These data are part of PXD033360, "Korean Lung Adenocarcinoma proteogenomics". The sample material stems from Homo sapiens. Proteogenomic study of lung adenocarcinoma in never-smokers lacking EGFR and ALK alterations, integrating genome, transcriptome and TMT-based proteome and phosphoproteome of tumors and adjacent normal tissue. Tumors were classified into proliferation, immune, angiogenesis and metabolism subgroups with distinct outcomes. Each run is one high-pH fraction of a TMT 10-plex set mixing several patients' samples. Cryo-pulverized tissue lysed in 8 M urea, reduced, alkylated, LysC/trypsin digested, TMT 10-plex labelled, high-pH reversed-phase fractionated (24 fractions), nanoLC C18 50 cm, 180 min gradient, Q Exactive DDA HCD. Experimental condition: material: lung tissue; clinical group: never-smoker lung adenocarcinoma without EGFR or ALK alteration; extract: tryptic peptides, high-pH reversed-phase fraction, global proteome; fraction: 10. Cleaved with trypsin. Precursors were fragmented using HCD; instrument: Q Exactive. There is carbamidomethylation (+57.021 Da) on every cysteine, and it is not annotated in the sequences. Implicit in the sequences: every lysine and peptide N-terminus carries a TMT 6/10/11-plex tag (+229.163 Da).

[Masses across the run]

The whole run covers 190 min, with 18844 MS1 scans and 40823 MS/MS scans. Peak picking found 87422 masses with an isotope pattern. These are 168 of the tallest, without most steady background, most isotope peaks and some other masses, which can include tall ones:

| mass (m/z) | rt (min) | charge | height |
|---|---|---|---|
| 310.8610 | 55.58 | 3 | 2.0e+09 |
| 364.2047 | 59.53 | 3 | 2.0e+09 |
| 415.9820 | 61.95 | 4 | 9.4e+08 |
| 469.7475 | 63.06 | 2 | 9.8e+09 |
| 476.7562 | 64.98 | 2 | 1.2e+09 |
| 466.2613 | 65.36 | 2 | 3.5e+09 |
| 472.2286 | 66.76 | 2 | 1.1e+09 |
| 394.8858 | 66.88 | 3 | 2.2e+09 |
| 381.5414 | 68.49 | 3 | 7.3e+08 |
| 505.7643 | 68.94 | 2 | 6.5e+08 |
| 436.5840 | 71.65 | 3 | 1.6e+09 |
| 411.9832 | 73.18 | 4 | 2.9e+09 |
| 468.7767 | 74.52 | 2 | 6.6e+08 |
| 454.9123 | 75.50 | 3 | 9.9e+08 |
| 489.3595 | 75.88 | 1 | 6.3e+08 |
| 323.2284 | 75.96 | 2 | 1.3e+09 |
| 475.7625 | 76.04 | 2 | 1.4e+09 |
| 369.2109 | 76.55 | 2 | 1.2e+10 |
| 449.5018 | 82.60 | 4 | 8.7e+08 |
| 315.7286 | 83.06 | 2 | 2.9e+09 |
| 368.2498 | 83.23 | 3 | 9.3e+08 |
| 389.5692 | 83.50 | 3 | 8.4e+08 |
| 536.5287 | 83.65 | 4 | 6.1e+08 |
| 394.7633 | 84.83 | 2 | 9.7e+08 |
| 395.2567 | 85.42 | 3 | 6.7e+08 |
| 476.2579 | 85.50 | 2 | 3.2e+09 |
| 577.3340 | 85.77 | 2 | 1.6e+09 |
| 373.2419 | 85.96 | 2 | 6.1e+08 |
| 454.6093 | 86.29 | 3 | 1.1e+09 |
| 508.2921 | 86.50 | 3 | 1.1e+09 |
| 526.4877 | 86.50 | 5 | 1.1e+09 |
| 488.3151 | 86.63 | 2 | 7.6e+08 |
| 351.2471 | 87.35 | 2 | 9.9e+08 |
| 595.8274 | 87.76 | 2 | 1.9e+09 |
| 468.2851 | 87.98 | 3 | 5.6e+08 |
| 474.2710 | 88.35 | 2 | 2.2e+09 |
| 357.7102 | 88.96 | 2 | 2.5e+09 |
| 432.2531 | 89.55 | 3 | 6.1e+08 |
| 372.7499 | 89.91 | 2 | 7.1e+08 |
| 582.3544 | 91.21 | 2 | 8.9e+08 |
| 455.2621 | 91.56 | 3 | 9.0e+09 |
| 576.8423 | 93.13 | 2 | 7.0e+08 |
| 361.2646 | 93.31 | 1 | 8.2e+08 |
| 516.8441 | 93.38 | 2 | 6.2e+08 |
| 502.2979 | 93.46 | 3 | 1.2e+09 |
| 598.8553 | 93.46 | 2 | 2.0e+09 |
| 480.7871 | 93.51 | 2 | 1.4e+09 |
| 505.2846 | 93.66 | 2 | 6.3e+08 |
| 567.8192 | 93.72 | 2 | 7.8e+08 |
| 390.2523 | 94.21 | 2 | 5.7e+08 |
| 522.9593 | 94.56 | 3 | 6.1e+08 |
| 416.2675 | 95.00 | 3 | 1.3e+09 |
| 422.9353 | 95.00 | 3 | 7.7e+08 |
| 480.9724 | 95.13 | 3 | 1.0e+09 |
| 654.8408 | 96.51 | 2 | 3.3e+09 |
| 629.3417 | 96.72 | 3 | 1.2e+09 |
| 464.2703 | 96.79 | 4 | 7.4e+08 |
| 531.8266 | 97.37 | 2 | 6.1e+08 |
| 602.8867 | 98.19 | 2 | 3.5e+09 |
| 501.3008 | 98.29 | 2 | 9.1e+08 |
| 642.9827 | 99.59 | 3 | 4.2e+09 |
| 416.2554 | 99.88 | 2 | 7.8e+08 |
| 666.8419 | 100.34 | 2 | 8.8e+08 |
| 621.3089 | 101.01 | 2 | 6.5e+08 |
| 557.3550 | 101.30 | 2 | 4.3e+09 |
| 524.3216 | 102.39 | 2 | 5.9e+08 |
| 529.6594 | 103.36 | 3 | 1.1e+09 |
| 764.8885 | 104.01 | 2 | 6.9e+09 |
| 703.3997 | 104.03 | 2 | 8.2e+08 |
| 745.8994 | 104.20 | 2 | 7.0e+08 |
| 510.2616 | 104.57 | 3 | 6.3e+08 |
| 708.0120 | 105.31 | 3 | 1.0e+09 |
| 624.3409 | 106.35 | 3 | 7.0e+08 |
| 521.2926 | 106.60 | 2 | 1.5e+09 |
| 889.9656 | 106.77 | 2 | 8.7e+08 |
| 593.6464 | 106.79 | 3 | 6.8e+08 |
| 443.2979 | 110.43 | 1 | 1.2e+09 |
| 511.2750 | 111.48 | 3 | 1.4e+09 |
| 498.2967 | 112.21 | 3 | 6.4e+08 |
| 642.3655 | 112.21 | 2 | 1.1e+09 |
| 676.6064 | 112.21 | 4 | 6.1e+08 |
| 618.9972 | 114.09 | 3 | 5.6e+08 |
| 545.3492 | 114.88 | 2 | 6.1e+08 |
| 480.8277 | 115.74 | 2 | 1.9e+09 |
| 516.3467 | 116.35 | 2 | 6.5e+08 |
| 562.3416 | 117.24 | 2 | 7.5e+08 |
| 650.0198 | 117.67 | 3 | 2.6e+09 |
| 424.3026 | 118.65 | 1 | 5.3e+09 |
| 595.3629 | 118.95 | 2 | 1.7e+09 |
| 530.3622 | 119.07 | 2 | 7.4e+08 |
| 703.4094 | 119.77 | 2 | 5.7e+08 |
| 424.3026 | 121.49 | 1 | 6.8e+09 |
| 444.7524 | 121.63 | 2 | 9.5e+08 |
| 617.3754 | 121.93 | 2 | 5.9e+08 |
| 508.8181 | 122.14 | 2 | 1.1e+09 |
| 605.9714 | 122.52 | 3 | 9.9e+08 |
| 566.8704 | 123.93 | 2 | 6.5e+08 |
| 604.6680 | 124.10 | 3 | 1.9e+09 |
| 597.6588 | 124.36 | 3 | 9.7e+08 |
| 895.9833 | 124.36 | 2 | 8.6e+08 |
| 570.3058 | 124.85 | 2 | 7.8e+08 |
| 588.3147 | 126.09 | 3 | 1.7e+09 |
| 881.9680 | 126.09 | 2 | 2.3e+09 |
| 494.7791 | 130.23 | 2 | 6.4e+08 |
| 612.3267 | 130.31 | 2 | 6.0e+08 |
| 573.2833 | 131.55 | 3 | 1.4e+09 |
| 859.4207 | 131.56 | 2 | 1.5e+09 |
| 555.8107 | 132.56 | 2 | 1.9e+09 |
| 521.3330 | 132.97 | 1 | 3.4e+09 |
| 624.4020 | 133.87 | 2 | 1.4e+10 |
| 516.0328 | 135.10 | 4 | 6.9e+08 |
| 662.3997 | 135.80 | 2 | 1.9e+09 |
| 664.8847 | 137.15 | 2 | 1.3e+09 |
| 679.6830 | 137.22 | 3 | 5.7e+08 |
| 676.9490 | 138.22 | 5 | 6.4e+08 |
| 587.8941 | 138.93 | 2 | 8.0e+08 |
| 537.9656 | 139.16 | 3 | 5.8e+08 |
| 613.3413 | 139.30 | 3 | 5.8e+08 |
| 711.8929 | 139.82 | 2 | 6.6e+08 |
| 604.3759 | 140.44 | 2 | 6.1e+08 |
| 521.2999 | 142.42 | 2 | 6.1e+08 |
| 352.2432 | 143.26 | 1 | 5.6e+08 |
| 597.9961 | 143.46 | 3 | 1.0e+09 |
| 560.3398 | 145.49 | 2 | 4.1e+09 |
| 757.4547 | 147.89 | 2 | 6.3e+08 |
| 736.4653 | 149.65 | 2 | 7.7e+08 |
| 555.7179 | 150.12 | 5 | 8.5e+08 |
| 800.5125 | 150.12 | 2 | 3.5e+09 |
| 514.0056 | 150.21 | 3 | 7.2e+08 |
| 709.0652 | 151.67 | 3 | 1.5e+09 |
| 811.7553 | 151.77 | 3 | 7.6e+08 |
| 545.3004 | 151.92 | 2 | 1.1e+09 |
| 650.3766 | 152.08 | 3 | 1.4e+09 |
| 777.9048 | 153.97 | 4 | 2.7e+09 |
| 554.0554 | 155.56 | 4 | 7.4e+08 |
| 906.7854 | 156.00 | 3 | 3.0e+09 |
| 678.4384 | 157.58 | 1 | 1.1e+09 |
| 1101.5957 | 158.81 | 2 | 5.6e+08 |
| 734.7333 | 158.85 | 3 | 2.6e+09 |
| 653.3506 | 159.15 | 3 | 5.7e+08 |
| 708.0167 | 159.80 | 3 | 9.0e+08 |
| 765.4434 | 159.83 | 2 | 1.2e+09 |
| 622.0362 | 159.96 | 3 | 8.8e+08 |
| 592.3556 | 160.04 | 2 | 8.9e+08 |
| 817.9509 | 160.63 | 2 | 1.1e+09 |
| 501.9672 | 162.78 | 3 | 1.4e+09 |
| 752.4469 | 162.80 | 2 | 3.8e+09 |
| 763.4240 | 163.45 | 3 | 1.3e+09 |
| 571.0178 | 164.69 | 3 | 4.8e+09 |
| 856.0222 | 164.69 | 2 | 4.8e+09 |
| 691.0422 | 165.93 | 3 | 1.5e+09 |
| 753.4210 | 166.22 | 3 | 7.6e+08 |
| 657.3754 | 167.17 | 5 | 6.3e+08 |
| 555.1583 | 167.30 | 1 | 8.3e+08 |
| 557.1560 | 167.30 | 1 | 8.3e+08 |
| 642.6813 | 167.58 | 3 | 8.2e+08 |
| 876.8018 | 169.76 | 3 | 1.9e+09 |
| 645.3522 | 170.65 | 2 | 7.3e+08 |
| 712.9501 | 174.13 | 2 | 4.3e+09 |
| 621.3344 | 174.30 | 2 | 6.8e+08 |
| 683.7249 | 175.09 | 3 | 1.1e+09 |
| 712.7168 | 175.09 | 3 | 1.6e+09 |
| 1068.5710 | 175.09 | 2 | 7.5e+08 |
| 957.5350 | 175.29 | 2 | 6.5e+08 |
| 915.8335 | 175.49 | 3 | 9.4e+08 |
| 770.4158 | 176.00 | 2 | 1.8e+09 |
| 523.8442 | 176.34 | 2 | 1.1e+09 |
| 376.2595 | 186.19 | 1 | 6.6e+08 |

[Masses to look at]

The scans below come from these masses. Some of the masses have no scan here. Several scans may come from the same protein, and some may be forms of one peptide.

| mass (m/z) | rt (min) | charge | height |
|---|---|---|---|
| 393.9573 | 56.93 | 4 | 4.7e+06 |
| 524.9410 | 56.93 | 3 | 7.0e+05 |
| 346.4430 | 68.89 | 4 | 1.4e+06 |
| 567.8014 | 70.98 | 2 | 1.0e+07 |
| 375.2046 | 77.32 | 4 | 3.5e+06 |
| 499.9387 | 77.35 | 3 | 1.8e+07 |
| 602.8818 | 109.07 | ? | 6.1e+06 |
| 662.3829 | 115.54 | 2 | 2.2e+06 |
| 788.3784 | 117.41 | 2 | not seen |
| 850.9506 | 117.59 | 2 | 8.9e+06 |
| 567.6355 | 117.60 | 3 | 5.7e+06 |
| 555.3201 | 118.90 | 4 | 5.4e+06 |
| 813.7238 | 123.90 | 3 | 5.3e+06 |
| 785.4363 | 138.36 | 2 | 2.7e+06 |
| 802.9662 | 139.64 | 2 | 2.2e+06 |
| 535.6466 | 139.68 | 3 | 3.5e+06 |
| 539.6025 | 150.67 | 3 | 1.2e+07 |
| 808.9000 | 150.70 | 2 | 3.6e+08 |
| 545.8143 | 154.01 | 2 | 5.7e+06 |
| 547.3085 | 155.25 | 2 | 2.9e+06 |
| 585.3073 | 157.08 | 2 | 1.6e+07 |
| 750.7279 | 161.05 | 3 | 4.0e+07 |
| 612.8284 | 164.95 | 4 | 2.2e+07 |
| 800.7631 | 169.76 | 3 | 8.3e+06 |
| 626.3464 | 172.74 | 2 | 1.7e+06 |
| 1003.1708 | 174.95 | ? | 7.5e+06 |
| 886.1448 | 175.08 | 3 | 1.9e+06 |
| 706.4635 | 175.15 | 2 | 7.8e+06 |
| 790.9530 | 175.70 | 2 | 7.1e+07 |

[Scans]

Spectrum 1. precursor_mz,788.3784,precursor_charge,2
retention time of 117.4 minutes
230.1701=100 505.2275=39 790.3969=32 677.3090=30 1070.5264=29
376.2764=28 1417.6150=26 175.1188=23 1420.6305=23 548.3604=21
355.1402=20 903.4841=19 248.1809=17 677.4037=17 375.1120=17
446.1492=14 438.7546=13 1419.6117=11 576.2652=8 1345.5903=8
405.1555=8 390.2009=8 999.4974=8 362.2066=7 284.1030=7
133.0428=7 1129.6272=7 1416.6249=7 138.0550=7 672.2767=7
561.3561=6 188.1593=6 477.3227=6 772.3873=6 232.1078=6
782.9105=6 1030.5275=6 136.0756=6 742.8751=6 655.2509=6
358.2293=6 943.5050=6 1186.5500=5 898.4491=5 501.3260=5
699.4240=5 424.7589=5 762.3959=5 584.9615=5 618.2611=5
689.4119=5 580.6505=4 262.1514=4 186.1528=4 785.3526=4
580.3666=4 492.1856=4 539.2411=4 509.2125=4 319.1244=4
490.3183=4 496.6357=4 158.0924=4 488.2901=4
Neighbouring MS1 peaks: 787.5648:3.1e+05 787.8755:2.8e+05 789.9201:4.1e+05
What it could be: {"CDATILYSCSR at M+1": "near certain"}
From: Spatacsin (SPG11, Q96JI7)
Assigned peaks:
133.0428	imm. C(cam)
136.0756	imm. Y
158.0924	y(1)-17
175.1188	y(1)
230.1701	whole tag
262.1514	y(2)
362.2066	a(1)
390.2009	b(1)
405.1555	y(3)-17
492.1856	y(4)-17
505.2275	b(2)
509.2125	y(4)
576.2652	b(3)
655.2509	y(5)-17
672.2767	y(5)
677.3090	b(4)
772.3873	b(5)-18
785.3526	y(6)
790.3969	b(5)
898.4491	y(7)
903.4841	b(6)
999.4974	y(8)
1070.5264	y(9)

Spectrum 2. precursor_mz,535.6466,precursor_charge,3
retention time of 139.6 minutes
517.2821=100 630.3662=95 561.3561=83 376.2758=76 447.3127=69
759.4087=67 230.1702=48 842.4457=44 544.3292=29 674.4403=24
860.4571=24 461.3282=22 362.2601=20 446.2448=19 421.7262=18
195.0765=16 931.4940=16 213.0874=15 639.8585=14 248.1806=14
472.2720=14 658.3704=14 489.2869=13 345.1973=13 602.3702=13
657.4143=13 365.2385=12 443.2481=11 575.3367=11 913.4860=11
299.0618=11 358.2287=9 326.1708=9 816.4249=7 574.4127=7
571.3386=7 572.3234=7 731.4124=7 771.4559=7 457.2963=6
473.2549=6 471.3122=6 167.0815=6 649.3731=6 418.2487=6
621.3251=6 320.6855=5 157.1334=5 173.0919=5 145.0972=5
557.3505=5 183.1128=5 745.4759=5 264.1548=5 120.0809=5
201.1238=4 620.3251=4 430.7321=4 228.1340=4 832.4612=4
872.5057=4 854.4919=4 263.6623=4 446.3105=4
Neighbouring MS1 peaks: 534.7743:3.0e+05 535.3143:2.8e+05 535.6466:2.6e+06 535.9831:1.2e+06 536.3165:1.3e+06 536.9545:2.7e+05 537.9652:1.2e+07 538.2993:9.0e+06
What it could be: {"DTALETALNAK": "near certain"}
From: SWI/SNF-related matrix-associated actin-dependent regulator of chromatin subfamily A member 4 (SMARCA4, P51532)
Assigned peaks:
145.0972	int. TA-28
173.0919	int. TA
228.1340	int. LN
230.1702	whole tag
345.1973	b(1)
376.2758	y(1)
418.2487	a(2)
446.2448	b(2)
447.3127	y(2)
489.2869	a(3)
517.2821	b(3)
544.3292	y(3)-17
561.3561	y(3)
571.3386	y(9)-18^2
602.3702	a(4)
630.3662	b(4)
657.4143	y(4)-17
674.4403	y(4)
731.4124	a(5)
745.4759	y(5)
759.4087	b(5)
832.4612	a(6)
842.4457	b(6)-18
860.4571	b(6)
913.4860	b(7)-18
931.4940	b(7)

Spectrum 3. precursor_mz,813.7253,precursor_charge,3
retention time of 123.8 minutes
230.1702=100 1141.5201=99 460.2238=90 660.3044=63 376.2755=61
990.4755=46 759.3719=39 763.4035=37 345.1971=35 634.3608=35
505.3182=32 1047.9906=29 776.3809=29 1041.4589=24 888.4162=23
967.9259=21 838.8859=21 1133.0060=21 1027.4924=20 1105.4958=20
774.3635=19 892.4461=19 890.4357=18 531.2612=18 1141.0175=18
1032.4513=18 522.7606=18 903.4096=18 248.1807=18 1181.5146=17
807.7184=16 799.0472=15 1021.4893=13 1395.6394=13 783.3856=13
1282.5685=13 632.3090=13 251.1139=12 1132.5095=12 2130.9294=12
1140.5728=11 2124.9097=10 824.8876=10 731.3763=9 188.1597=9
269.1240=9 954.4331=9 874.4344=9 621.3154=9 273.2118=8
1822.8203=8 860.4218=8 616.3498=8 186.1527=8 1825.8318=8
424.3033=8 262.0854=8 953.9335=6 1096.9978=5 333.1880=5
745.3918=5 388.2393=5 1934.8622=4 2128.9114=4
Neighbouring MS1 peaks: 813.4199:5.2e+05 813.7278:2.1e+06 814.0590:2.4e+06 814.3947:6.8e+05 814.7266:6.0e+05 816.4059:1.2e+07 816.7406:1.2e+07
What it could be: {"DDAEVERLTCEEEEEK": "near certain"}
From: SWI/SNF-related matrix-associated actin-dependent regulator of chromatin subfamily A member 4 (SMARCA4, P51532) (or a close relative)
Assigned peaks:
230.1702	whole tag
262.0854	int. TC
345.1971	b(1)
376.2755	y(1)
460.2238	b(2)
505.3182	y(2)
522.7606	b(7)^2
531.2612	b(3)
616.3498	y(3)-18
621.3154	b(9)-17^2
632.3090	a(4)
634.3608	y(3)
660.3044	b(4)
731.3763	a(5)
745.3918	y(4)-18
759.3719	b(5)
763.4035	y(4)
774.3635	b(11)^2
776.3809	y(10)^2
807.7184	precursor-18^3
838.8859	b(12)^2
860.4218	a(6)
874.4344	y(5)-18
888.4162	b(6)
890.4357	y(12)^2
892.4461	y(5)
903.4096	b(13)^2
967.9259	b(14)^2
990.4755	y(14)^2
1021.4893	y(6)
1027.4924	b(7)-17
1032.4513	b(15)^2
1047.9906	y(15)^2
1140.5728	b(8)-17
1181.5146	y(7)
1282.5685	y(8)
1395.6394	y(9)
1934.8622	b(14)

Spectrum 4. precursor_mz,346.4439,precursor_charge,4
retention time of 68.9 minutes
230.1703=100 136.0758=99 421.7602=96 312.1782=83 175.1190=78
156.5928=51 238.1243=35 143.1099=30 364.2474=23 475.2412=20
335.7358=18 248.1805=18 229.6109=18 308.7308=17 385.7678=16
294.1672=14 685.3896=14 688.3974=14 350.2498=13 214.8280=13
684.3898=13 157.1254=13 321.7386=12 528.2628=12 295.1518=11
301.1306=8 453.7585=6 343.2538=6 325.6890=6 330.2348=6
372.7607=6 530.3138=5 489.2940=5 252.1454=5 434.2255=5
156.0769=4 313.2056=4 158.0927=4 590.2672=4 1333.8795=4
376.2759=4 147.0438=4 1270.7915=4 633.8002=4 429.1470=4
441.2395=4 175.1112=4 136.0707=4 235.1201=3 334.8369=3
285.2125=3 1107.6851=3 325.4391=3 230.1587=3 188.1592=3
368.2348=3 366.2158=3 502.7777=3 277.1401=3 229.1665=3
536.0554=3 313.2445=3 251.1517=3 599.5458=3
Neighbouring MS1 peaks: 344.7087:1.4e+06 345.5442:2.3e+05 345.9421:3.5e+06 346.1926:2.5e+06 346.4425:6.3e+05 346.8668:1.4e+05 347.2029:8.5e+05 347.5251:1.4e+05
What it could be: not identified

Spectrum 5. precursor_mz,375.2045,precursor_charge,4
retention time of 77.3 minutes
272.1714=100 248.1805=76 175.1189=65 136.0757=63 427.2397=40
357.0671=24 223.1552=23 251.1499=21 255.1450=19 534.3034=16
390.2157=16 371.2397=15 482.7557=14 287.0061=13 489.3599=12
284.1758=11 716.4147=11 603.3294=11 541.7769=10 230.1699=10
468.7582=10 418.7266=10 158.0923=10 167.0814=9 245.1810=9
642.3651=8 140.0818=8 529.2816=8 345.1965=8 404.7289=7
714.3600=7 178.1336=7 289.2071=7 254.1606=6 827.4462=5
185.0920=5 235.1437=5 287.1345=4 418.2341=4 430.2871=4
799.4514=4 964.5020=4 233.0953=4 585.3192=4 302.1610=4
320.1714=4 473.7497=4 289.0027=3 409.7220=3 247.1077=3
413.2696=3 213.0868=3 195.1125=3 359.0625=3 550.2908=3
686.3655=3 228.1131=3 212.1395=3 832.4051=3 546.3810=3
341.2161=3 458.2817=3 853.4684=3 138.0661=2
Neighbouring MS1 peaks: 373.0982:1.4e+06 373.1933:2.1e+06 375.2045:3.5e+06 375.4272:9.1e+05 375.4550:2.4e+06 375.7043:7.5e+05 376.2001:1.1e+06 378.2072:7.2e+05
What it could be: {"HLSPDGQYVPR": "near certain"}
From: Anterior gradient protein 2 homolog (AGR2, O95994)
Assigned peaks:
136.0757	imm. Y
158.0923	y(1)-17
167.0814	int. SP-18
175.1189	y(1)
185.0920	int. SP
213.0868	int. PD
230.1699	whole tag
254.1606	y(2)-18
255.1450	y(2)-17
272.1714	y(2)
284.1758	b(3)^2
371.2397	y(3)
390.2157	b(5)^2
409.7220	b(6)-18^2
418.7266	b(6)^2
473.7497	b(7)-18^2
482.7557	b(7)^2
534.3034	y(4)
964.5020	b(7)

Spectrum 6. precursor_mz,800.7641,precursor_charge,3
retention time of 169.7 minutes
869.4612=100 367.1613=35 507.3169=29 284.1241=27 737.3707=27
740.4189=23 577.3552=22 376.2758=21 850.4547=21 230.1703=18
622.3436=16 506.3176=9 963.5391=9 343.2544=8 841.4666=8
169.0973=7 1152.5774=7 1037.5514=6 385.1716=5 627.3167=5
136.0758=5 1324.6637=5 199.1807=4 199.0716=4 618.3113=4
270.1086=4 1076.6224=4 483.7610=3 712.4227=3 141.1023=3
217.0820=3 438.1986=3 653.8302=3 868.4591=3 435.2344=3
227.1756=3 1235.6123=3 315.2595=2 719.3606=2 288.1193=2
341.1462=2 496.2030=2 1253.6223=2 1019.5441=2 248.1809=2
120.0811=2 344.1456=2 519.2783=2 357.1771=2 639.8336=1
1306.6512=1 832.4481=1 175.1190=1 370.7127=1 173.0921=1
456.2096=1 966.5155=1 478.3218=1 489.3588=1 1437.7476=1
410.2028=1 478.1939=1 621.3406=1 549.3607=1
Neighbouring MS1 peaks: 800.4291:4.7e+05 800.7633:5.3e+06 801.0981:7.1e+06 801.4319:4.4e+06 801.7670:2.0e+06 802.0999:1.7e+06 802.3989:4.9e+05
What it could be: {"LYAYEPADTALLLDN[Deamidated]MK": "near certain"}
From: Anterior gradient protein 2 homolog (AGR2, O95994)
Assigned peaks:
136.0758	imm. Y
141.1023	int. PA-28
169.0973	int. PA
173.0921	int. TA
199.0716	int. DT-18
199.1807	int. LL-28
217.0820	int. DT
227.1756	int. LL
230.1703	whole tag
270.1086	int. ADT-18
284.1241	int. PAD
288.1193	int. ADT
315.2595	a(1)
343.2544	b(1)
344.1456	int. LDN[Deamidated]
376.2758	y(1)
385.1716	int. PADT
456.2096	int. PADTA
478.3218	a(2)
506.3176	b(2)
507.3169	y(2)
549.3607	a(3)
577.3552	b(3)
622.3436	y(3)
712.4227	a(4)
719.3606	y(4)-18
737.3707	y(4)
740.4189	b(4)
832.4481	y(5)-18
841.4666	a(5)
850.4547	y(5)
869.4612	b(5)
963.5391	y(6)
966.5155	b(6)
1019.5441	b(7)-18
1037.5514	b(7)
1076.6224	y(7)
1152.5774	b(8)
1235.6123	b(9)-18
1253.6223	b(9)
1306.6512	b(10)-18
1324.6637	b(10)
1437.7476	b(11)

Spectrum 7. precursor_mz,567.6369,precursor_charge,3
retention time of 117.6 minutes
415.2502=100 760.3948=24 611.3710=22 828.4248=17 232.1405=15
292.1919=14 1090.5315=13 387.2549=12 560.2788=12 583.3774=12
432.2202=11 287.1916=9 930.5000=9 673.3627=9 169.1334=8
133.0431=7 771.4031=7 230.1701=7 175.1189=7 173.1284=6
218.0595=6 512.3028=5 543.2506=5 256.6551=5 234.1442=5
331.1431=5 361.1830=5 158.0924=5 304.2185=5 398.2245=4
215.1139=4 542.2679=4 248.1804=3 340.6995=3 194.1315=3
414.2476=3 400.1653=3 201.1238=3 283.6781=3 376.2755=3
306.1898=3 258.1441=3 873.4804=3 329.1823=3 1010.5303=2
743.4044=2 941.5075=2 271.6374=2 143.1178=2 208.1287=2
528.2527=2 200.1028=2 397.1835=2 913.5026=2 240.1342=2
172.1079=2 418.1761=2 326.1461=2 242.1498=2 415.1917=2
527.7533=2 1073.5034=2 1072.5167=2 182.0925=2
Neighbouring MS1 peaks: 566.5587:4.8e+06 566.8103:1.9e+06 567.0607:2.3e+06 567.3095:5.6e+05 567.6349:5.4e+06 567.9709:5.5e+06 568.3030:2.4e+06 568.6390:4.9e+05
What it could be: {"GQPVCGLSLQAEGR": "near certain"}
From: Protoporphyrinogen oxidase (PPOX, P50336)
Assigned peaks:
133.0431	imm. C(cam)
158.0924	y(1)-17
172.1079	int. QA-28
173.1284	int. LS-28
175.1189	y(1)
200.1028	int. QA
201.1238	int. LS
215.1139	y(2)-17
218.0595	int. CG
230.1701	whole tag
232.1405	y(2)
240.1342	int. GLS-18
242.1498	int. LQ
258.1441	int. GLS
271.6374	y(5)-18^2
287.1916	b(1)
329.1823	int. SLQ
331.1431	int. CGL
361.1830	y(3)
387.2549	a(2)
398.2245	b(2)-17
415.1917	y(4)-17
415.2502	b(2)
418.1761	int. CGLS
432.2202	y(4)
512.3028	b(3)
542.2679	y(5)-18
543.2506	y(5)-17
560.2788	y(5)
583.3774	a(4)
611.3710	b(4)
673.3627	y(6)
743.4044	a(5)
760.3948	y(7)
771.4031	b(5)
828.4248	b(6)
873.4804	y(8)
930.5000	y(9)
941.5075	b(7)
1010.5303	b(8)-18
1072.5167	y(10)-18
1073.5034	y(10)-17
1090.5315	y(10)

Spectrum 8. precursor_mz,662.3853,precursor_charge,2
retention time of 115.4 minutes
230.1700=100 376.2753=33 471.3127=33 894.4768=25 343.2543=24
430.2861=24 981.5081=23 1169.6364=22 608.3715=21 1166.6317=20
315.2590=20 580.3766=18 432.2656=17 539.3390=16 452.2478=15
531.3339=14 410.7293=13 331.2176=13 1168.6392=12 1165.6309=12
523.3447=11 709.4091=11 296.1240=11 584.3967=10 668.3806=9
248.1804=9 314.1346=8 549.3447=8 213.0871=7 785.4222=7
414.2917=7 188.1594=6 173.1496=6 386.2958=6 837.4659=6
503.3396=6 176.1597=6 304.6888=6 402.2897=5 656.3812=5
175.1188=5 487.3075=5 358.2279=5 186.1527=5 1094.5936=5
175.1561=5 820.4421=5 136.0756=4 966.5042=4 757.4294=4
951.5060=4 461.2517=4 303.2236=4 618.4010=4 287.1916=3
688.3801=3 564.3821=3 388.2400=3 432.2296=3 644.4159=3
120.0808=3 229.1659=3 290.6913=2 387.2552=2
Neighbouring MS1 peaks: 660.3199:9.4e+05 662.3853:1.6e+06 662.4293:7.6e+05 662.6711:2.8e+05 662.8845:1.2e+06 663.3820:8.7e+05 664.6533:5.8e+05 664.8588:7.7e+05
What it could be: {"ISPEEYK": "very likely"}
From: Spatacsin (SPG11, Q96JI7)
Assigned peaks:
136.0756	imm. Y
230.1700	whole tag
296.1240	int. SPE-18
314.1346	int. SPE
315.2590	a(1)
343.2543	b(1)
376.2753	y(1)
402.2897	a(2)
430.2861	b(2)
539.3390	y(2)
656.3812	b(4)
668.3806	y(3)
757.4294	a(5)
785.4222	b(5)
894.4768	y(5)
981.5081	y(6)

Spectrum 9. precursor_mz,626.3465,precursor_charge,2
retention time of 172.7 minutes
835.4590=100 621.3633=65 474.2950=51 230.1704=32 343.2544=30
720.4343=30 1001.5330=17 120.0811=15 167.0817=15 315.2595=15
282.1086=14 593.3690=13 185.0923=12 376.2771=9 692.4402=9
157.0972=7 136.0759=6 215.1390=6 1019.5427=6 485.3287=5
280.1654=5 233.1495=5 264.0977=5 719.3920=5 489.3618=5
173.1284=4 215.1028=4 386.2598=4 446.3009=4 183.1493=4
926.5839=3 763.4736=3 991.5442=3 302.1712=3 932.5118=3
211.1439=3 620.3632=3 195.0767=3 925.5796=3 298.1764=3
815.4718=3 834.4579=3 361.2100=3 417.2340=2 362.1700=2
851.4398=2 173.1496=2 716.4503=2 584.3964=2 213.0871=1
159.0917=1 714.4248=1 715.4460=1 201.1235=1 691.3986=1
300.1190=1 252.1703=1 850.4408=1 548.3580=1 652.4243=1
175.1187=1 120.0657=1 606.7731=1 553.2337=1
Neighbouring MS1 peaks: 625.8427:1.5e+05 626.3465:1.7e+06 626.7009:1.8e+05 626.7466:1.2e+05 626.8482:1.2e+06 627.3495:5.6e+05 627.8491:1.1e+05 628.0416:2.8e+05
What it could be: {"IMFVDPSLT": "near certain"}
From: Anterior gradient protein 2 homolog (AGR2, O95994) (or a close relative)
Assigned peaks:
120.0657	y(1)
120.0811	imm. F
157.0972	int. PS-28
167.0817	int. PS-18
173.1284	int. SL-28
185.0923	int. PS
201.1235	int. SL
213.0871	int. DP
215.1028	int. VD
215.1390	y(2)-18
230.1704	whole tag
233.1495	y(2)
280.1654	int. PSL-18
282.1086	int. DPS-18
298.1764	int. PSL
300.1190	int. DPS
302.1712	y(3)-18
315.2595	a(1)
343.2544	b(1)
362.1700	int. FVD
417.2340	y(4)
446.3009	a(2)
474.2950	b(2)
593.3690	a(3)
621.3633	b(3)
692.4402	a(4)
720.4343	b(4)
835.4590	b(5)
932.5118	b(6)
991.5442	a(7)
1001.5330	b(7)-18
1019.5427	b(7)

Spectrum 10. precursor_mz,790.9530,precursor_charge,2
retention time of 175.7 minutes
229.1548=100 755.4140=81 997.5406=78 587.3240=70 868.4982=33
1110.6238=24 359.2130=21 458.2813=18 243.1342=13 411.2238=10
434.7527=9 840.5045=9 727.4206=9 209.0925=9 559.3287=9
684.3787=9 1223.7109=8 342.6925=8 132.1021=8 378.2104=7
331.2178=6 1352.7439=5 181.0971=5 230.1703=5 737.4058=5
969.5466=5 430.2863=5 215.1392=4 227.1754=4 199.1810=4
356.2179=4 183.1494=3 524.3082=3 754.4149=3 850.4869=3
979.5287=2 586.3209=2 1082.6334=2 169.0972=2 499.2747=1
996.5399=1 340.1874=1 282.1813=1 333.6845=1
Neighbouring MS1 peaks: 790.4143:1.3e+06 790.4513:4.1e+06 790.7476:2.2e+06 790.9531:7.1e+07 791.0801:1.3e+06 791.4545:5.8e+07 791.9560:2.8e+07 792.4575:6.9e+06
What it could be: {"EVEPALELLEPI": "near certain"}
From: Rab GDP dissociation inhibitor alpha (GDI1, P31150)
Assigned peaks:
132.1021	y(1)
169.0972	int. PA
199.1810	int. LL-28
215.1392	int. LE-28
227.1754	int. LL
229.1548	y(2)
230.1703	whole tag
243.1342	int. LE
282.1813	int. PAL
331.2178	a(1)
340.1874	y(3)-18
356.2179	int. LEL
359.2130	b(1)
411.2238	int. EPAL
430.2863	a(2)
458.2813	b(2)
524.3082	int. PALEL
559.3287	a(3)
587.3240	b(3)
684.3787	b(4)
727.4206	a(5)
737.4058	b(5)-18
755.4140	b(5)
840.5045	a(6)
850.4869	b(6)-18
868.4982	b(6)
969.5466	a(7)
979.5287	b(7)-18
997.5406	b(7)
1082.6334	a(8)
1110.6238	b(8)
1223.7109	b(9)
1352.7439	b(10)

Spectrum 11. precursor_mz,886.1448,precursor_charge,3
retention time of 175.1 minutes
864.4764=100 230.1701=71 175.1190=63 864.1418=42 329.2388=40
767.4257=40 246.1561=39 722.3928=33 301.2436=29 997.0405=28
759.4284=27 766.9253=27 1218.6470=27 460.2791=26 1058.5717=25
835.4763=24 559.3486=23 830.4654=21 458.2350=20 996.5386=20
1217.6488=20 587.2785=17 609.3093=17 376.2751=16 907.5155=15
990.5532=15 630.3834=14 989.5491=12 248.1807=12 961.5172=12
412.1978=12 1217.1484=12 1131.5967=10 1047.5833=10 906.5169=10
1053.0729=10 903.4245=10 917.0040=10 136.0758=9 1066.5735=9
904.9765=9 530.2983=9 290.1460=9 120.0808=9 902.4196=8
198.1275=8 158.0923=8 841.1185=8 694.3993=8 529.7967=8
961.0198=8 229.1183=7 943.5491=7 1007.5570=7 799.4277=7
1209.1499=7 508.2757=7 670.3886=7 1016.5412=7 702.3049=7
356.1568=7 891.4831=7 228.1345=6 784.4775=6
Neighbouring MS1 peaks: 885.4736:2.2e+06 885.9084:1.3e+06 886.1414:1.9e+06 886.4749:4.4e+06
What it could be: {"VMVAEALDISRETYLAILM[Oxidation]DR at M+2": "near certain"}
From: Succinate--CoA ligase [GDP-forming] subunit beta, mitochondrial (SUCLG2, Q96I99)
Assigned peaks:
136.0758	imm. Y
158.0923	y(1)-17
175.1190	y(1)
230.1701	whole tag
290.1460	y(2)
301.2436	a(1)
329.2388	b(1)
460.2791	b(2)
559.3486	b(3)
630.3834	b(4)
670.3886	y(6)-64
759.4284	b(5)
830.4654	b(6)
864.1418	precursor-64^3
864.4764	precursor-64^3 M+1
943.5491	b(7)
961.0198	b(15)^2
961.5172	b(15)^2 M+1
996.5386	b(16)^2
997.0405	b(16)^2 M+1
1047.5833	y(9)-64
1053.0729	b(17)^2
1058.5717	b(8)

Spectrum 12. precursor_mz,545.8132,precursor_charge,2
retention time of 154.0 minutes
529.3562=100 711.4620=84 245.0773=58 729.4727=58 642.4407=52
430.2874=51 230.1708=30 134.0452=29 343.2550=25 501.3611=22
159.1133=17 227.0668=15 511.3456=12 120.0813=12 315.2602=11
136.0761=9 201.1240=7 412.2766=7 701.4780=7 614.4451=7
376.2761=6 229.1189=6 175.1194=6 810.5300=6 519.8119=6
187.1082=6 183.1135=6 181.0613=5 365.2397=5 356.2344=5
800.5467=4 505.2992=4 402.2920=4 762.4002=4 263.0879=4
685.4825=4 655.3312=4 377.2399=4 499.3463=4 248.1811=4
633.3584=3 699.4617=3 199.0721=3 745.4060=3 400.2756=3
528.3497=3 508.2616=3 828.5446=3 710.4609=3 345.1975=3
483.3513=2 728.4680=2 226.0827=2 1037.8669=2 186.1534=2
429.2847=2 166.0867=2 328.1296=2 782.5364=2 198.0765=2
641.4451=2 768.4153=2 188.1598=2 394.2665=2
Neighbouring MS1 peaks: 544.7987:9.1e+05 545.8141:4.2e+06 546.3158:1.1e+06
What it could be: {"LSVISVED": "near certain"}
From: Electron transfer flavoprotein subunit beta (ETFB, P38117)
Assigned peaks:
134.0452	y(1)
159.1133	int. SV-28
183.1135	int. IS-18
187.1082	int. SV
201.1240	int. IS
229.1189	int. VE
230.1708	whole tag
245.0773	y(2)-18
263.0879	y(2)
315.2602	a(1)
343.2550	b(1)
402.2920	a(2)
412.2766	b(2)-18
430.2874	b(2)
501.3611	a(3)
511.3456	b(3)-18
529.3562	b(3)
614.4451	a(4)
642.4407	b(4)
701.4780	a(5)
711.4620	b(5)-18
729.4727	b(5)
800.5467	a(6)
810.5300	b(6)-18
828.5446	b(6)

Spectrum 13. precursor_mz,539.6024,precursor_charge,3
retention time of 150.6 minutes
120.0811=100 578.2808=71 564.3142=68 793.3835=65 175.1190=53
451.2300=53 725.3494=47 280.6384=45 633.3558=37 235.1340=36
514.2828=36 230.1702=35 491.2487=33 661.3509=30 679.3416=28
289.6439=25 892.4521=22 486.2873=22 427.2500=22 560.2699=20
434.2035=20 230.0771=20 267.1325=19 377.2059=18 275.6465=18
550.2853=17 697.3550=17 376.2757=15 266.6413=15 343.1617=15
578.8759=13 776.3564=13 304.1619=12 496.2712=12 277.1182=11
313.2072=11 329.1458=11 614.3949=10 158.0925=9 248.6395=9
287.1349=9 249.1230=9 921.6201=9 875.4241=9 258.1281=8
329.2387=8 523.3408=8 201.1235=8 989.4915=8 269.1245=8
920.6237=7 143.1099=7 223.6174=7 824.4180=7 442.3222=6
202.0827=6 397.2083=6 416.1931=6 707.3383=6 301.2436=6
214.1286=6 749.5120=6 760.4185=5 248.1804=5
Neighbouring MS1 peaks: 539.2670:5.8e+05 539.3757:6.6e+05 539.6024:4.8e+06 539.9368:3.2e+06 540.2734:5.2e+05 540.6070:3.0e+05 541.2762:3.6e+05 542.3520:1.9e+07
What it could be: {"M[Oxidation]NSFVNDIFER": "near certain"}
From: Histone H2B type 1-D (H2BC5, P58876) (or a close relative)
Assigned peaks:
120.0811	imm. F
158.0925	y(1)-17
175.1190	y(1)
202.0827	int. NS
230.0771	int. ND
230.1702	whole tag
249.1230	int. FE-28
277.1182	int. FE
287.1349	y(2)-17
304.1619	y(2)
329.1458	int. VND
343.1617	int. NDI
377.2059	b(1)
427.2500	b(2)-64
434.2035	y(3)-17
451.2300	y(3)
491.2487	b(2)
514.2828	b(3)-64
550.2853	a(3)
560.2699	b(3)-18
564.3142	y(4)
578.2808	b(3)
661.3509	b(4)-64
679.3416	y(5)
697.3550	a(4)
707.3383	b(4)-18
725.3494	b(4)
760.4185	b(5)-64
776.3564	y(6)-17
793.3835	y(6)
824.4180	b(5)
875.4241	y(7)-17
892.4521	y(7)
989.4915	b(7)-64

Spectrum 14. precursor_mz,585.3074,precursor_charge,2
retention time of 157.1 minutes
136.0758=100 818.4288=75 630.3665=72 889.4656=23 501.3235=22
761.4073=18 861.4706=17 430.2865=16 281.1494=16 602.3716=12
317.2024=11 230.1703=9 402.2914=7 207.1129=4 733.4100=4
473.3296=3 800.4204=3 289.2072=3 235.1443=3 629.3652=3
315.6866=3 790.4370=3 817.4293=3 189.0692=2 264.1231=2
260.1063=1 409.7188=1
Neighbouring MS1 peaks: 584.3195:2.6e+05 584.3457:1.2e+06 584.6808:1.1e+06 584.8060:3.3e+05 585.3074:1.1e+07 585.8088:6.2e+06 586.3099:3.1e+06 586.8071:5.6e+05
What it could be: {"SIAEMGAYV": "near certain"}
From: Eukaryotic translation initiation factor 2 subunit 1 (EIF2S1, P05198)
Assigned peaks:
136.0758	imm. Y
189.0692	int. MG
230.1703	whole tag
260.1063	int. MGA
281.1494	y(2)
289.2072	a(1)
317.2024	b(1)
402.2914	a(2)
430.2865	b(2)
473.3296	a(3)
501.3235	b(3)
602.3716	a(4)
630.3665	b(4)
733.4100	a(5)
761.4073	b(5)
790.4370	a(6)
800.4204	b(6)-18
818.4288	b(6)
861.4706	a(7)
889.4656	b(7)

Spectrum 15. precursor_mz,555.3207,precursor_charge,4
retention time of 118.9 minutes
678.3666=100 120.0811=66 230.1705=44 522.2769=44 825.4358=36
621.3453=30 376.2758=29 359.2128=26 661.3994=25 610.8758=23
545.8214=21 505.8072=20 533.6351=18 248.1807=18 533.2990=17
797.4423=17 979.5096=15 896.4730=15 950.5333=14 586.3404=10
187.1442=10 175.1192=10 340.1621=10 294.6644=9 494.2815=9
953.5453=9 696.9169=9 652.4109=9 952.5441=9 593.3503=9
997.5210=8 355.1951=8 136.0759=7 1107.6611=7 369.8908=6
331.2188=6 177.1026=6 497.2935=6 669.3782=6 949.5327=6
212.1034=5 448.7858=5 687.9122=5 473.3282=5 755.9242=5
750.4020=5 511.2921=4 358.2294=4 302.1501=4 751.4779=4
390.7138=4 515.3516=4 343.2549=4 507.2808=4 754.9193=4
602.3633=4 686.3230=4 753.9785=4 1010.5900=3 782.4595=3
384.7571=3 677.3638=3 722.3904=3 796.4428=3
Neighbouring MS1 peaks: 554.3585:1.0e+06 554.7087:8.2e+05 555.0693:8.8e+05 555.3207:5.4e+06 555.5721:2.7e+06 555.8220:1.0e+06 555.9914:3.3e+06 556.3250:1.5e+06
What it could be: {"EYVGFATLPNQVHRK at M+1": "near certain"}
From: Septin-4 (SEPTIN4, O43236)
Assigned peaks:
120.0811	imm. F
136.0759	imm. Y
212.1034	int. PN
230.1705	whole tag
331.2188	a(1)
340.1621	int. PNQ
359.2128	b(1)
369.8908	y(7)^3
376.2758	y(1)
384.7571	y(4)^2
448.7858	y(5)^2
494.2815	a(2)
497.2935	y(6)-17^2
505.8072	y(6)^2
515.3516	y(2)-17
522.2769	b(2)
545.8214	y(7)-17^2
593.3503	a(3)
602.3633	y(8)-17^2
610.8758	y(8)^2
621.3453	b(3)
652.4109	y(3)-17
661.3994	y(9)^2
678.3666	b(4)
687.9122	y(10)-18^2
696.9169	y(10)^2
751.4779	y(4)-17
797.4423	a(5)
825.4358	b(5)
896.4730	b(6)
979.5096	b(7)-18
997.5210	b(7)
1107.6611	y(7)

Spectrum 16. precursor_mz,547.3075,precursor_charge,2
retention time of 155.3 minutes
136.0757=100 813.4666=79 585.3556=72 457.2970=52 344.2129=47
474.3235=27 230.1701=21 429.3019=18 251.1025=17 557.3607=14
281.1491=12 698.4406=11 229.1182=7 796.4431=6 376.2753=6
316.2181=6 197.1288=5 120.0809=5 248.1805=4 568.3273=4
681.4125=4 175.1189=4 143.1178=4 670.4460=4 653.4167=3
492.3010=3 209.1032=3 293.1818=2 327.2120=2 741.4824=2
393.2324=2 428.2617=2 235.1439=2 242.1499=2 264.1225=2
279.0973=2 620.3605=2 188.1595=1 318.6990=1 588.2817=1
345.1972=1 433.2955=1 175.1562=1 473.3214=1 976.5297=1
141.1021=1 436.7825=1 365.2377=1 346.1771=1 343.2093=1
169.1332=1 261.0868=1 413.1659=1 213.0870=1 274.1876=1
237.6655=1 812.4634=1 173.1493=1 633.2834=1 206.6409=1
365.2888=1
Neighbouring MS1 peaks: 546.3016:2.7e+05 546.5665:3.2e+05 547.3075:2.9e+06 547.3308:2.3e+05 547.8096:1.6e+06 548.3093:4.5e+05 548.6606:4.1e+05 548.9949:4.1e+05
What it could be: {"NLQLDYV": "near certain"}
From: Aldo-keto reductase family 1 member C1 (AKR1C1, Q04828) (or a close relative)
Assigned peaks:
136.0757	imm. Y
229.1182	int. LD
230.1701	whole tag
242.1499	int. LQ
251.1025	int. DY-28
279.0973	int. DY
281.1491	y(2)
316.2181	a(1)
344.2129	b(1)
429.3019	a(2)
457.2970	b(2)
557.3607	a(3)
568.3273	b(3)-17
585.3556	b(3)
670.4460	a(4)
681.4125	b(4)-17
698.4406	b(4)
796.4431	b(5)-17
813.4666	b(5)
976.5297	b(6)

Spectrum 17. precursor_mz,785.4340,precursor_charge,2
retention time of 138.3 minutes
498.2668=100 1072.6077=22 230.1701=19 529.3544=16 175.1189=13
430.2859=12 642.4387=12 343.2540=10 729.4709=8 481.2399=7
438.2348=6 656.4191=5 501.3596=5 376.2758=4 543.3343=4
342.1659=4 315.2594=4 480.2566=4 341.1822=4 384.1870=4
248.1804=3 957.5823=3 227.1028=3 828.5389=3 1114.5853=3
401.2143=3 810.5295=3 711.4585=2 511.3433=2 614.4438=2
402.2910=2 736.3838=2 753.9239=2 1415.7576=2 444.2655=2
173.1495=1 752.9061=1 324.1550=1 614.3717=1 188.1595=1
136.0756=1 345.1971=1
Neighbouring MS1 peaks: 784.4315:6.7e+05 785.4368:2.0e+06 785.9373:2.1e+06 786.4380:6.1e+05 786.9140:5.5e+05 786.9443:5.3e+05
Against scan 12, this peptide measures about 479.24 Da heavier. Shared peaks include scan 12's b(1), b(2), b(3), b(4), b(5) and b(6).
What it could be: {"LSVISVEDPPQ[Deamidated]R": "near certain"}
From: Electron transfer flavoprotein subunit beta (ETFB, P38117)
Assigned peaks:
175.1189	y(1)
227.1028	int. PQ[Deamidated]
230.1701	whole tag
315.2594	a(1)
324.1550	int. PPQ[Deamidated]
343.2540	b(1)
384.1870	y(3)-17
401.2143	y(3)
402.2910	a(2)
430.2859	b(2)
480.2566	y(4)-18
481.2399	y(4)-17
498.2668	y(4)
501.3596	a(3)
511.3433	b(3)-18
529.3544	b(3)
614.4438	a(4)
642.4387	b(4)
711.4585	b(5)-18
729.4709	b(5)
810.5295	b(6)-18
828.5389	b(6)
957.5823	b(7)
1072.6077	b(8)

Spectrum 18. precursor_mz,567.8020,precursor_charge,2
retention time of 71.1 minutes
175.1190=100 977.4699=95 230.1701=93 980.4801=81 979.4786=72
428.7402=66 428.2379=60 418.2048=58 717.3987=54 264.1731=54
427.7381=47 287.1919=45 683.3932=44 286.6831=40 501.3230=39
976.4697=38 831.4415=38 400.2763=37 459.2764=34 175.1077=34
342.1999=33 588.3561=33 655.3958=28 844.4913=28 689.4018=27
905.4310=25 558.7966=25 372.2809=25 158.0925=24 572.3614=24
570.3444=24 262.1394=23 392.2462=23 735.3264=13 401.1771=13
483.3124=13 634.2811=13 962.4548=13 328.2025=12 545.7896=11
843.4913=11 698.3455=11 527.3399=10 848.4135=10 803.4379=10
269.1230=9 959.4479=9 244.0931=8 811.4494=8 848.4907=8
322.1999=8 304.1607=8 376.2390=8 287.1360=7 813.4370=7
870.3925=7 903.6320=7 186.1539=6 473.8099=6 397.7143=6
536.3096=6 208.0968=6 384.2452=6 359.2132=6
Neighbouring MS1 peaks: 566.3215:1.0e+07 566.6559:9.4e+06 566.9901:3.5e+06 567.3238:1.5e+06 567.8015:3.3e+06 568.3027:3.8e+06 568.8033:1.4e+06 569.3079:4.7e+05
What it could be: {"GITSENER": "near certain"}
From: Wolframin (WFS1, O76024)
Assigned peaks:
158.0925	y(1)-17
175.1190	y(1)
230.1701	whole tag
287.1360	y(2)-17
287.1919	b(1)
304.1607	y(2)
372.2809	a(2)
400.2763	b(2)
401.1771	y(3)-17
418.2048	y(3)
483.3124	b(3)-18
501.3230	b(3)
558.7966	precursor-18^2
570.3444	b(4)-18
588.3561	b(4)
634.2811	y(5)
689.4018	a(5)
717.3987	b(5)
735.3264	y(6)
813.4370	b(6)-18
831.4415	b(6)
848.4135	y(7)

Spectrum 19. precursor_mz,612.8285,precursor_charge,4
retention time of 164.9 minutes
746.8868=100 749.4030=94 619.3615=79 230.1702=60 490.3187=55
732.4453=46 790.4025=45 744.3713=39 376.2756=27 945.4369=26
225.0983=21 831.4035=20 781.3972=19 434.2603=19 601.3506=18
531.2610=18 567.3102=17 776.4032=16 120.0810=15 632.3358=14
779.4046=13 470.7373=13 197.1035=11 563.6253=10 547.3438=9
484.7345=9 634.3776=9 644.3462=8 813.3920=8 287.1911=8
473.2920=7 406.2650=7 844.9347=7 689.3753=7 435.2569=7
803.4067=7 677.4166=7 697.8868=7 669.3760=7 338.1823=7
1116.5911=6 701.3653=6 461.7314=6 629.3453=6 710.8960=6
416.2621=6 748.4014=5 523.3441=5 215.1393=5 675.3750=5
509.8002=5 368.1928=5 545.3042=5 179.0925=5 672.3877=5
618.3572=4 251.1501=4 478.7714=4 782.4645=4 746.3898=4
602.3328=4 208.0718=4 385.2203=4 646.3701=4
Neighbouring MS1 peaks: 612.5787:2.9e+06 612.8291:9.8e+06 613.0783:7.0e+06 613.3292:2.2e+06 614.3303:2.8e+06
What it could be: {"GFLSDLRDMLDSHLENK": "near certain"}
From: NIF3-like protein 1 (NIF3L1, Q9GZT8)
Assigned peaks:
120.0810	imm. F
197.1035	int. SH-28
225.0983	int. SH
230.1702	whole tag
251.1501	int. HL
287.1911	b(1)
338.1823	int. SHL
376.2756	y(1)
385.2203	int. DLR
406.2650	a(2)
434.2603	b(2)
435.2569	y(5)^2
473.2920	y(2)-17
478.7714	y(6)^2
490.3187	y(2)
509.8002	b(7)^2
547.3438	b(3)
567.3102	b(8)^2
601.3506	y(3)-18
602.3328	y(3)-17
619.3615	y(3)
634.3776	b(4)
689.3753	b(10)^2
732.4453	y(4)
746.8868	b(11)^2
749.4030	b(5)
781.3972	b(12)-18^2
790.4025	b(12)^2
1116.5911	b(8)-17

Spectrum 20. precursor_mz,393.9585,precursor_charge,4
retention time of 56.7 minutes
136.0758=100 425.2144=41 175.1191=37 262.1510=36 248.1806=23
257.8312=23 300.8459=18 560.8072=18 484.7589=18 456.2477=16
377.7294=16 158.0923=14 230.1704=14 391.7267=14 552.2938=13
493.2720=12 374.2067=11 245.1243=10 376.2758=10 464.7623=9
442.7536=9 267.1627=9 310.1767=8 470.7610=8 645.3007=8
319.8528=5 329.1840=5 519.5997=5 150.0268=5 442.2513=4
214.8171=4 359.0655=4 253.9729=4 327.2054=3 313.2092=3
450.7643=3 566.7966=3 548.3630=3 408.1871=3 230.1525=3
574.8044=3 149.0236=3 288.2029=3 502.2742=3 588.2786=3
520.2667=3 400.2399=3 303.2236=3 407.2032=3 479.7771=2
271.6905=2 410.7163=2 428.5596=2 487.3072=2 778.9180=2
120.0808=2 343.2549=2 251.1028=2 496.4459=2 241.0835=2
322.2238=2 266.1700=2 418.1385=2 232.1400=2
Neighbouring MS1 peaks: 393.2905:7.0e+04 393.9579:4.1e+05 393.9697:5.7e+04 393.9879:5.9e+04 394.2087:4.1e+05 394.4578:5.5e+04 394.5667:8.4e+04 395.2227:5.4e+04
What it could be: {"RRQEEGYYSR": "near certain"}
From: Afadin (AFDN, P55196)
Assigned peaks:
136.0758	imm. Y
158.0923	y(1)-17
175.1191	y(1)
230.1704	whole tag
245.1243	y(2)-17
251.1028	int. YS
262.1510	y(2)
267.1627	b(4)^3
271.6905	b(2)^2
310.1767	b(5)^3
327.2054	b(3)-17^2
329.1840	b(6)^3
391.7267	b(4)-17^2
400.2399	b(4)^2
407.2032	y(3)-18
408.1871	y(3)-17
425.2144	y(3)
456.2477	b(5)-17^2
464.7623	b(5)^2
484.7589	b(6)-17^2
493.2720	b(6)^2
574.8044	b(7)^2
588.2786	y(4)
645.3007	y(5)

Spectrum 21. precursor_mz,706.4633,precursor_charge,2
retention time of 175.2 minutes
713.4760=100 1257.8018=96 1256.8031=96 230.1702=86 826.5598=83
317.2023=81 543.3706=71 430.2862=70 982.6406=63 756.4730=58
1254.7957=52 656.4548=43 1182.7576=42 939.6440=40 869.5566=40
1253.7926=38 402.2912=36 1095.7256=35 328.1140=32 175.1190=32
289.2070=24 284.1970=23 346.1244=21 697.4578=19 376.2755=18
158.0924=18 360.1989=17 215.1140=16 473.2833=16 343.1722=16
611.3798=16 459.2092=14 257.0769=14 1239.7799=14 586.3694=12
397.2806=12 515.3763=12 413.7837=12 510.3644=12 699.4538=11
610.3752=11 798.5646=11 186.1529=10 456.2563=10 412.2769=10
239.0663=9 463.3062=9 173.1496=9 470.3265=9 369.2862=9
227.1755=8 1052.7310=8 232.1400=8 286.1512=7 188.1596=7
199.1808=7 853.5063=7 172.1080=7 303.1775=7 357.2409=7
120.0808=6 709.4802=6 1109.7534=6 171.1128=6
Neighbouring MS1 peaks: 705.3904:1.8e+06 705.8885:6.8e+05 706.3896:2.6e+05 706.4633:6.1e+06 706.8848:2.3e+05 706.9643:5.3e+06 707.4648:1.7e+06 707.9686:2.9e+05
What it could be: {"SILLGLLLGAGR": "near certain"}
From: Protoporphyrinogen oxidase (PPOX, P50336)
Assigned peaks:
158.0924	y(1)-17
171.1128	int. LG
175.1190	y(1)
199.1808	int. IL-28
215.1140	y(2)-17
227.1755	int. IL
230.1702	whole tag
232.1400	y(2)
284.1970	int. LLG
286.1512	y(3)-17
289.2070	a(1)
303.1775	y(3)
317.2023	b(1)
343.1722	y(4)-17
360.1989	y(4)
397.2806	int. ILLG
402.2912	a(2)
412.2769	b(2)-18
430.2862	b(2)
456.2563	y(5)-17
473.2833	y(5)
515.3763	a(3)
543.3706	b(3)
586.3694	y(6)
656.4548	b(4)
697.4578	precursor-18^2
699.4538	y(7)
713.4760	b(5)
756.4730	y(8)
798.5646	a(6)
826.5598	b(6)
869.5566	y(9)
939.6440	b(7)
982.6406	y(10)
1052.7310	b(8)
1095.7256	y(11)
1109.7534	b(9)

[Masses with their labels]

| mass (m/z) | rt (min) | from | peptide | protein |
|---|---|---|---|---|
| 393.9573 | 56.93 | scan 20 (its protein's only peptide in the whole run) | RRQEEGYYSR | AFDN (rests on one peptide) |
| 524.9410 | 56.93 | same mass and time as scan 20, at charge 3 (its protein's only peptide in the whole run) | RRQEEGYYSR | AFDN (rests on one peptide) |
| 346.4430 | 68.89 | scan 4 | unknown | - |
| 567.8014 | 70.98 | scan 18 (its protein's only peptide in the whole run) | GITSENER | WFS1 (rests on one peptide) |
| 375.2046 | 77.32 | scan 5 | HLSPDGQYVPR | AGR2 |
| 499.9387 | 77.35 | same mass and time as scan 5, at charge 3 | HLSPDGQYVPR | AGR2 |
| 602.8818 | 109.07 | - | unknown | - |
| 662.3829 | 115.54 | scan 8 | ISPEEYK | SPG11 |
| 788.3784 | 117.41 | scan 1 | CDATILYSCSR at M+1 | SPG11 |
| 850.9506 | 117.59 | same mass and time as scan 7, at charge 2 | GQPVCGLSLQAEGR | PPOX |
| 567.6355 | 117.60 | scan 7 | GQPVCGLSLQAEGR | PPOX |
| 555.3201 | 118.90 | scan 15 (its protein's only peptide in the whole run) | EYVGFATLPNQVHRK at M+1 | SEPTIN4 (rests on one peptide) |
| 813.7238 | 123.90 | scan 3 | DDAEVERLTCEEEEEK | SMARCA4 (or a close relative) |
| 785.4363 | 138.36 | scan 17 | LSVISVEDPPQ[Deamidated]R | ETFB |
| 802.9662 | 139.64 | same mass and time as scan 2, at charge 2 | DTALETALNAK | SMARCA4 |
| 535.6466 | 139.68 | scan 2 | DTALETALNAK | SMARCA4 |
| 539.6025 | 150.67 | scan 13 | M[Oxidation]NSFVNDIFER | H2BC5 (or a close relative) |
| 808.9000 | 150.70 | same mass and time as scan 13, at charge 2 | M[Oxidation]NSFVNDIFER | H2BC5 (or a close relative) |
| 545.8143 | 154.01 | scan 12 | LSVISVED | ETFB |
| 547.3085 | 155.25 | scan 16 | NLQLDYV | AKR1C1 (or a close relative) |
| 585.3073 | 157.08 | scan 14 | SIAEMGAYV | EIF2S1 |
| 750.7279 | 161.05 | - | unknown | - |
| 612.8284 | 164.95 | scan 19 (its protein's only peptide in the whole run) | GFLSDLRDMLDSHLENK | NIF3L1 (rests on one peptide) |
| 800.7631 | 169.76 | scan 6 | LYAYEPADTALLLDN[Deamidated]MK | AGR2 |
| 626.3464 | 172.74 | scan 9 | IMFVDPSLT | AGR2 (or a close relative) |
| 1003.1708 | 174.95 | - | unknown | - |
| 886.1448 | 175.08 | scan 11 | VMVAEALDISRETYLAILM[Oxidation]DR at M+2 | SUCLG2 |
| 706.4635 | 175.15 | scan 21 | SILLGLLLGAGR | PPOX |
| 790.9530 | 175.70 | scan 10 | EVEPALELLEPI | GDI1 |

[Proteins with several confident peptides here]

- Scans 1 and 8: 2 peptides of Spatacsin (SPG11, Q96JI7). These scans cover residues 125-135 and 870-876 of its 2443 residues.
- Scans 2 and 3: 2 peptides of SWI/SNF-related matrix-associated actin-dependent regulator of chromatin subfamily A member 4 (SMARCA4, P51532). These scans cover residues 427-437 and 1350-1365 of its 1647 residues. 1 of the peptides could also come from a close relative.
- Scans 5, 6 and 9: 3 peptides of Anterior gradient protein 2 homolog (AGR2, O95994). These scans cover residues 117-136 and 149-165 of its 175 residues. 1 of the peptides could also come from a close relative.
- Scans 7 and 21: 2 peptides of Protoporphyrinogen oxidase (PPOX, P50336). These scans cover residues 196-207 and 254-267 of its 477 residues.
- Scans 12 and 17: 2 peptides of Electron transfer flavoprotein subunit beta (ETFB, P38117). These scans cover residues 222-233 of its 255 residues.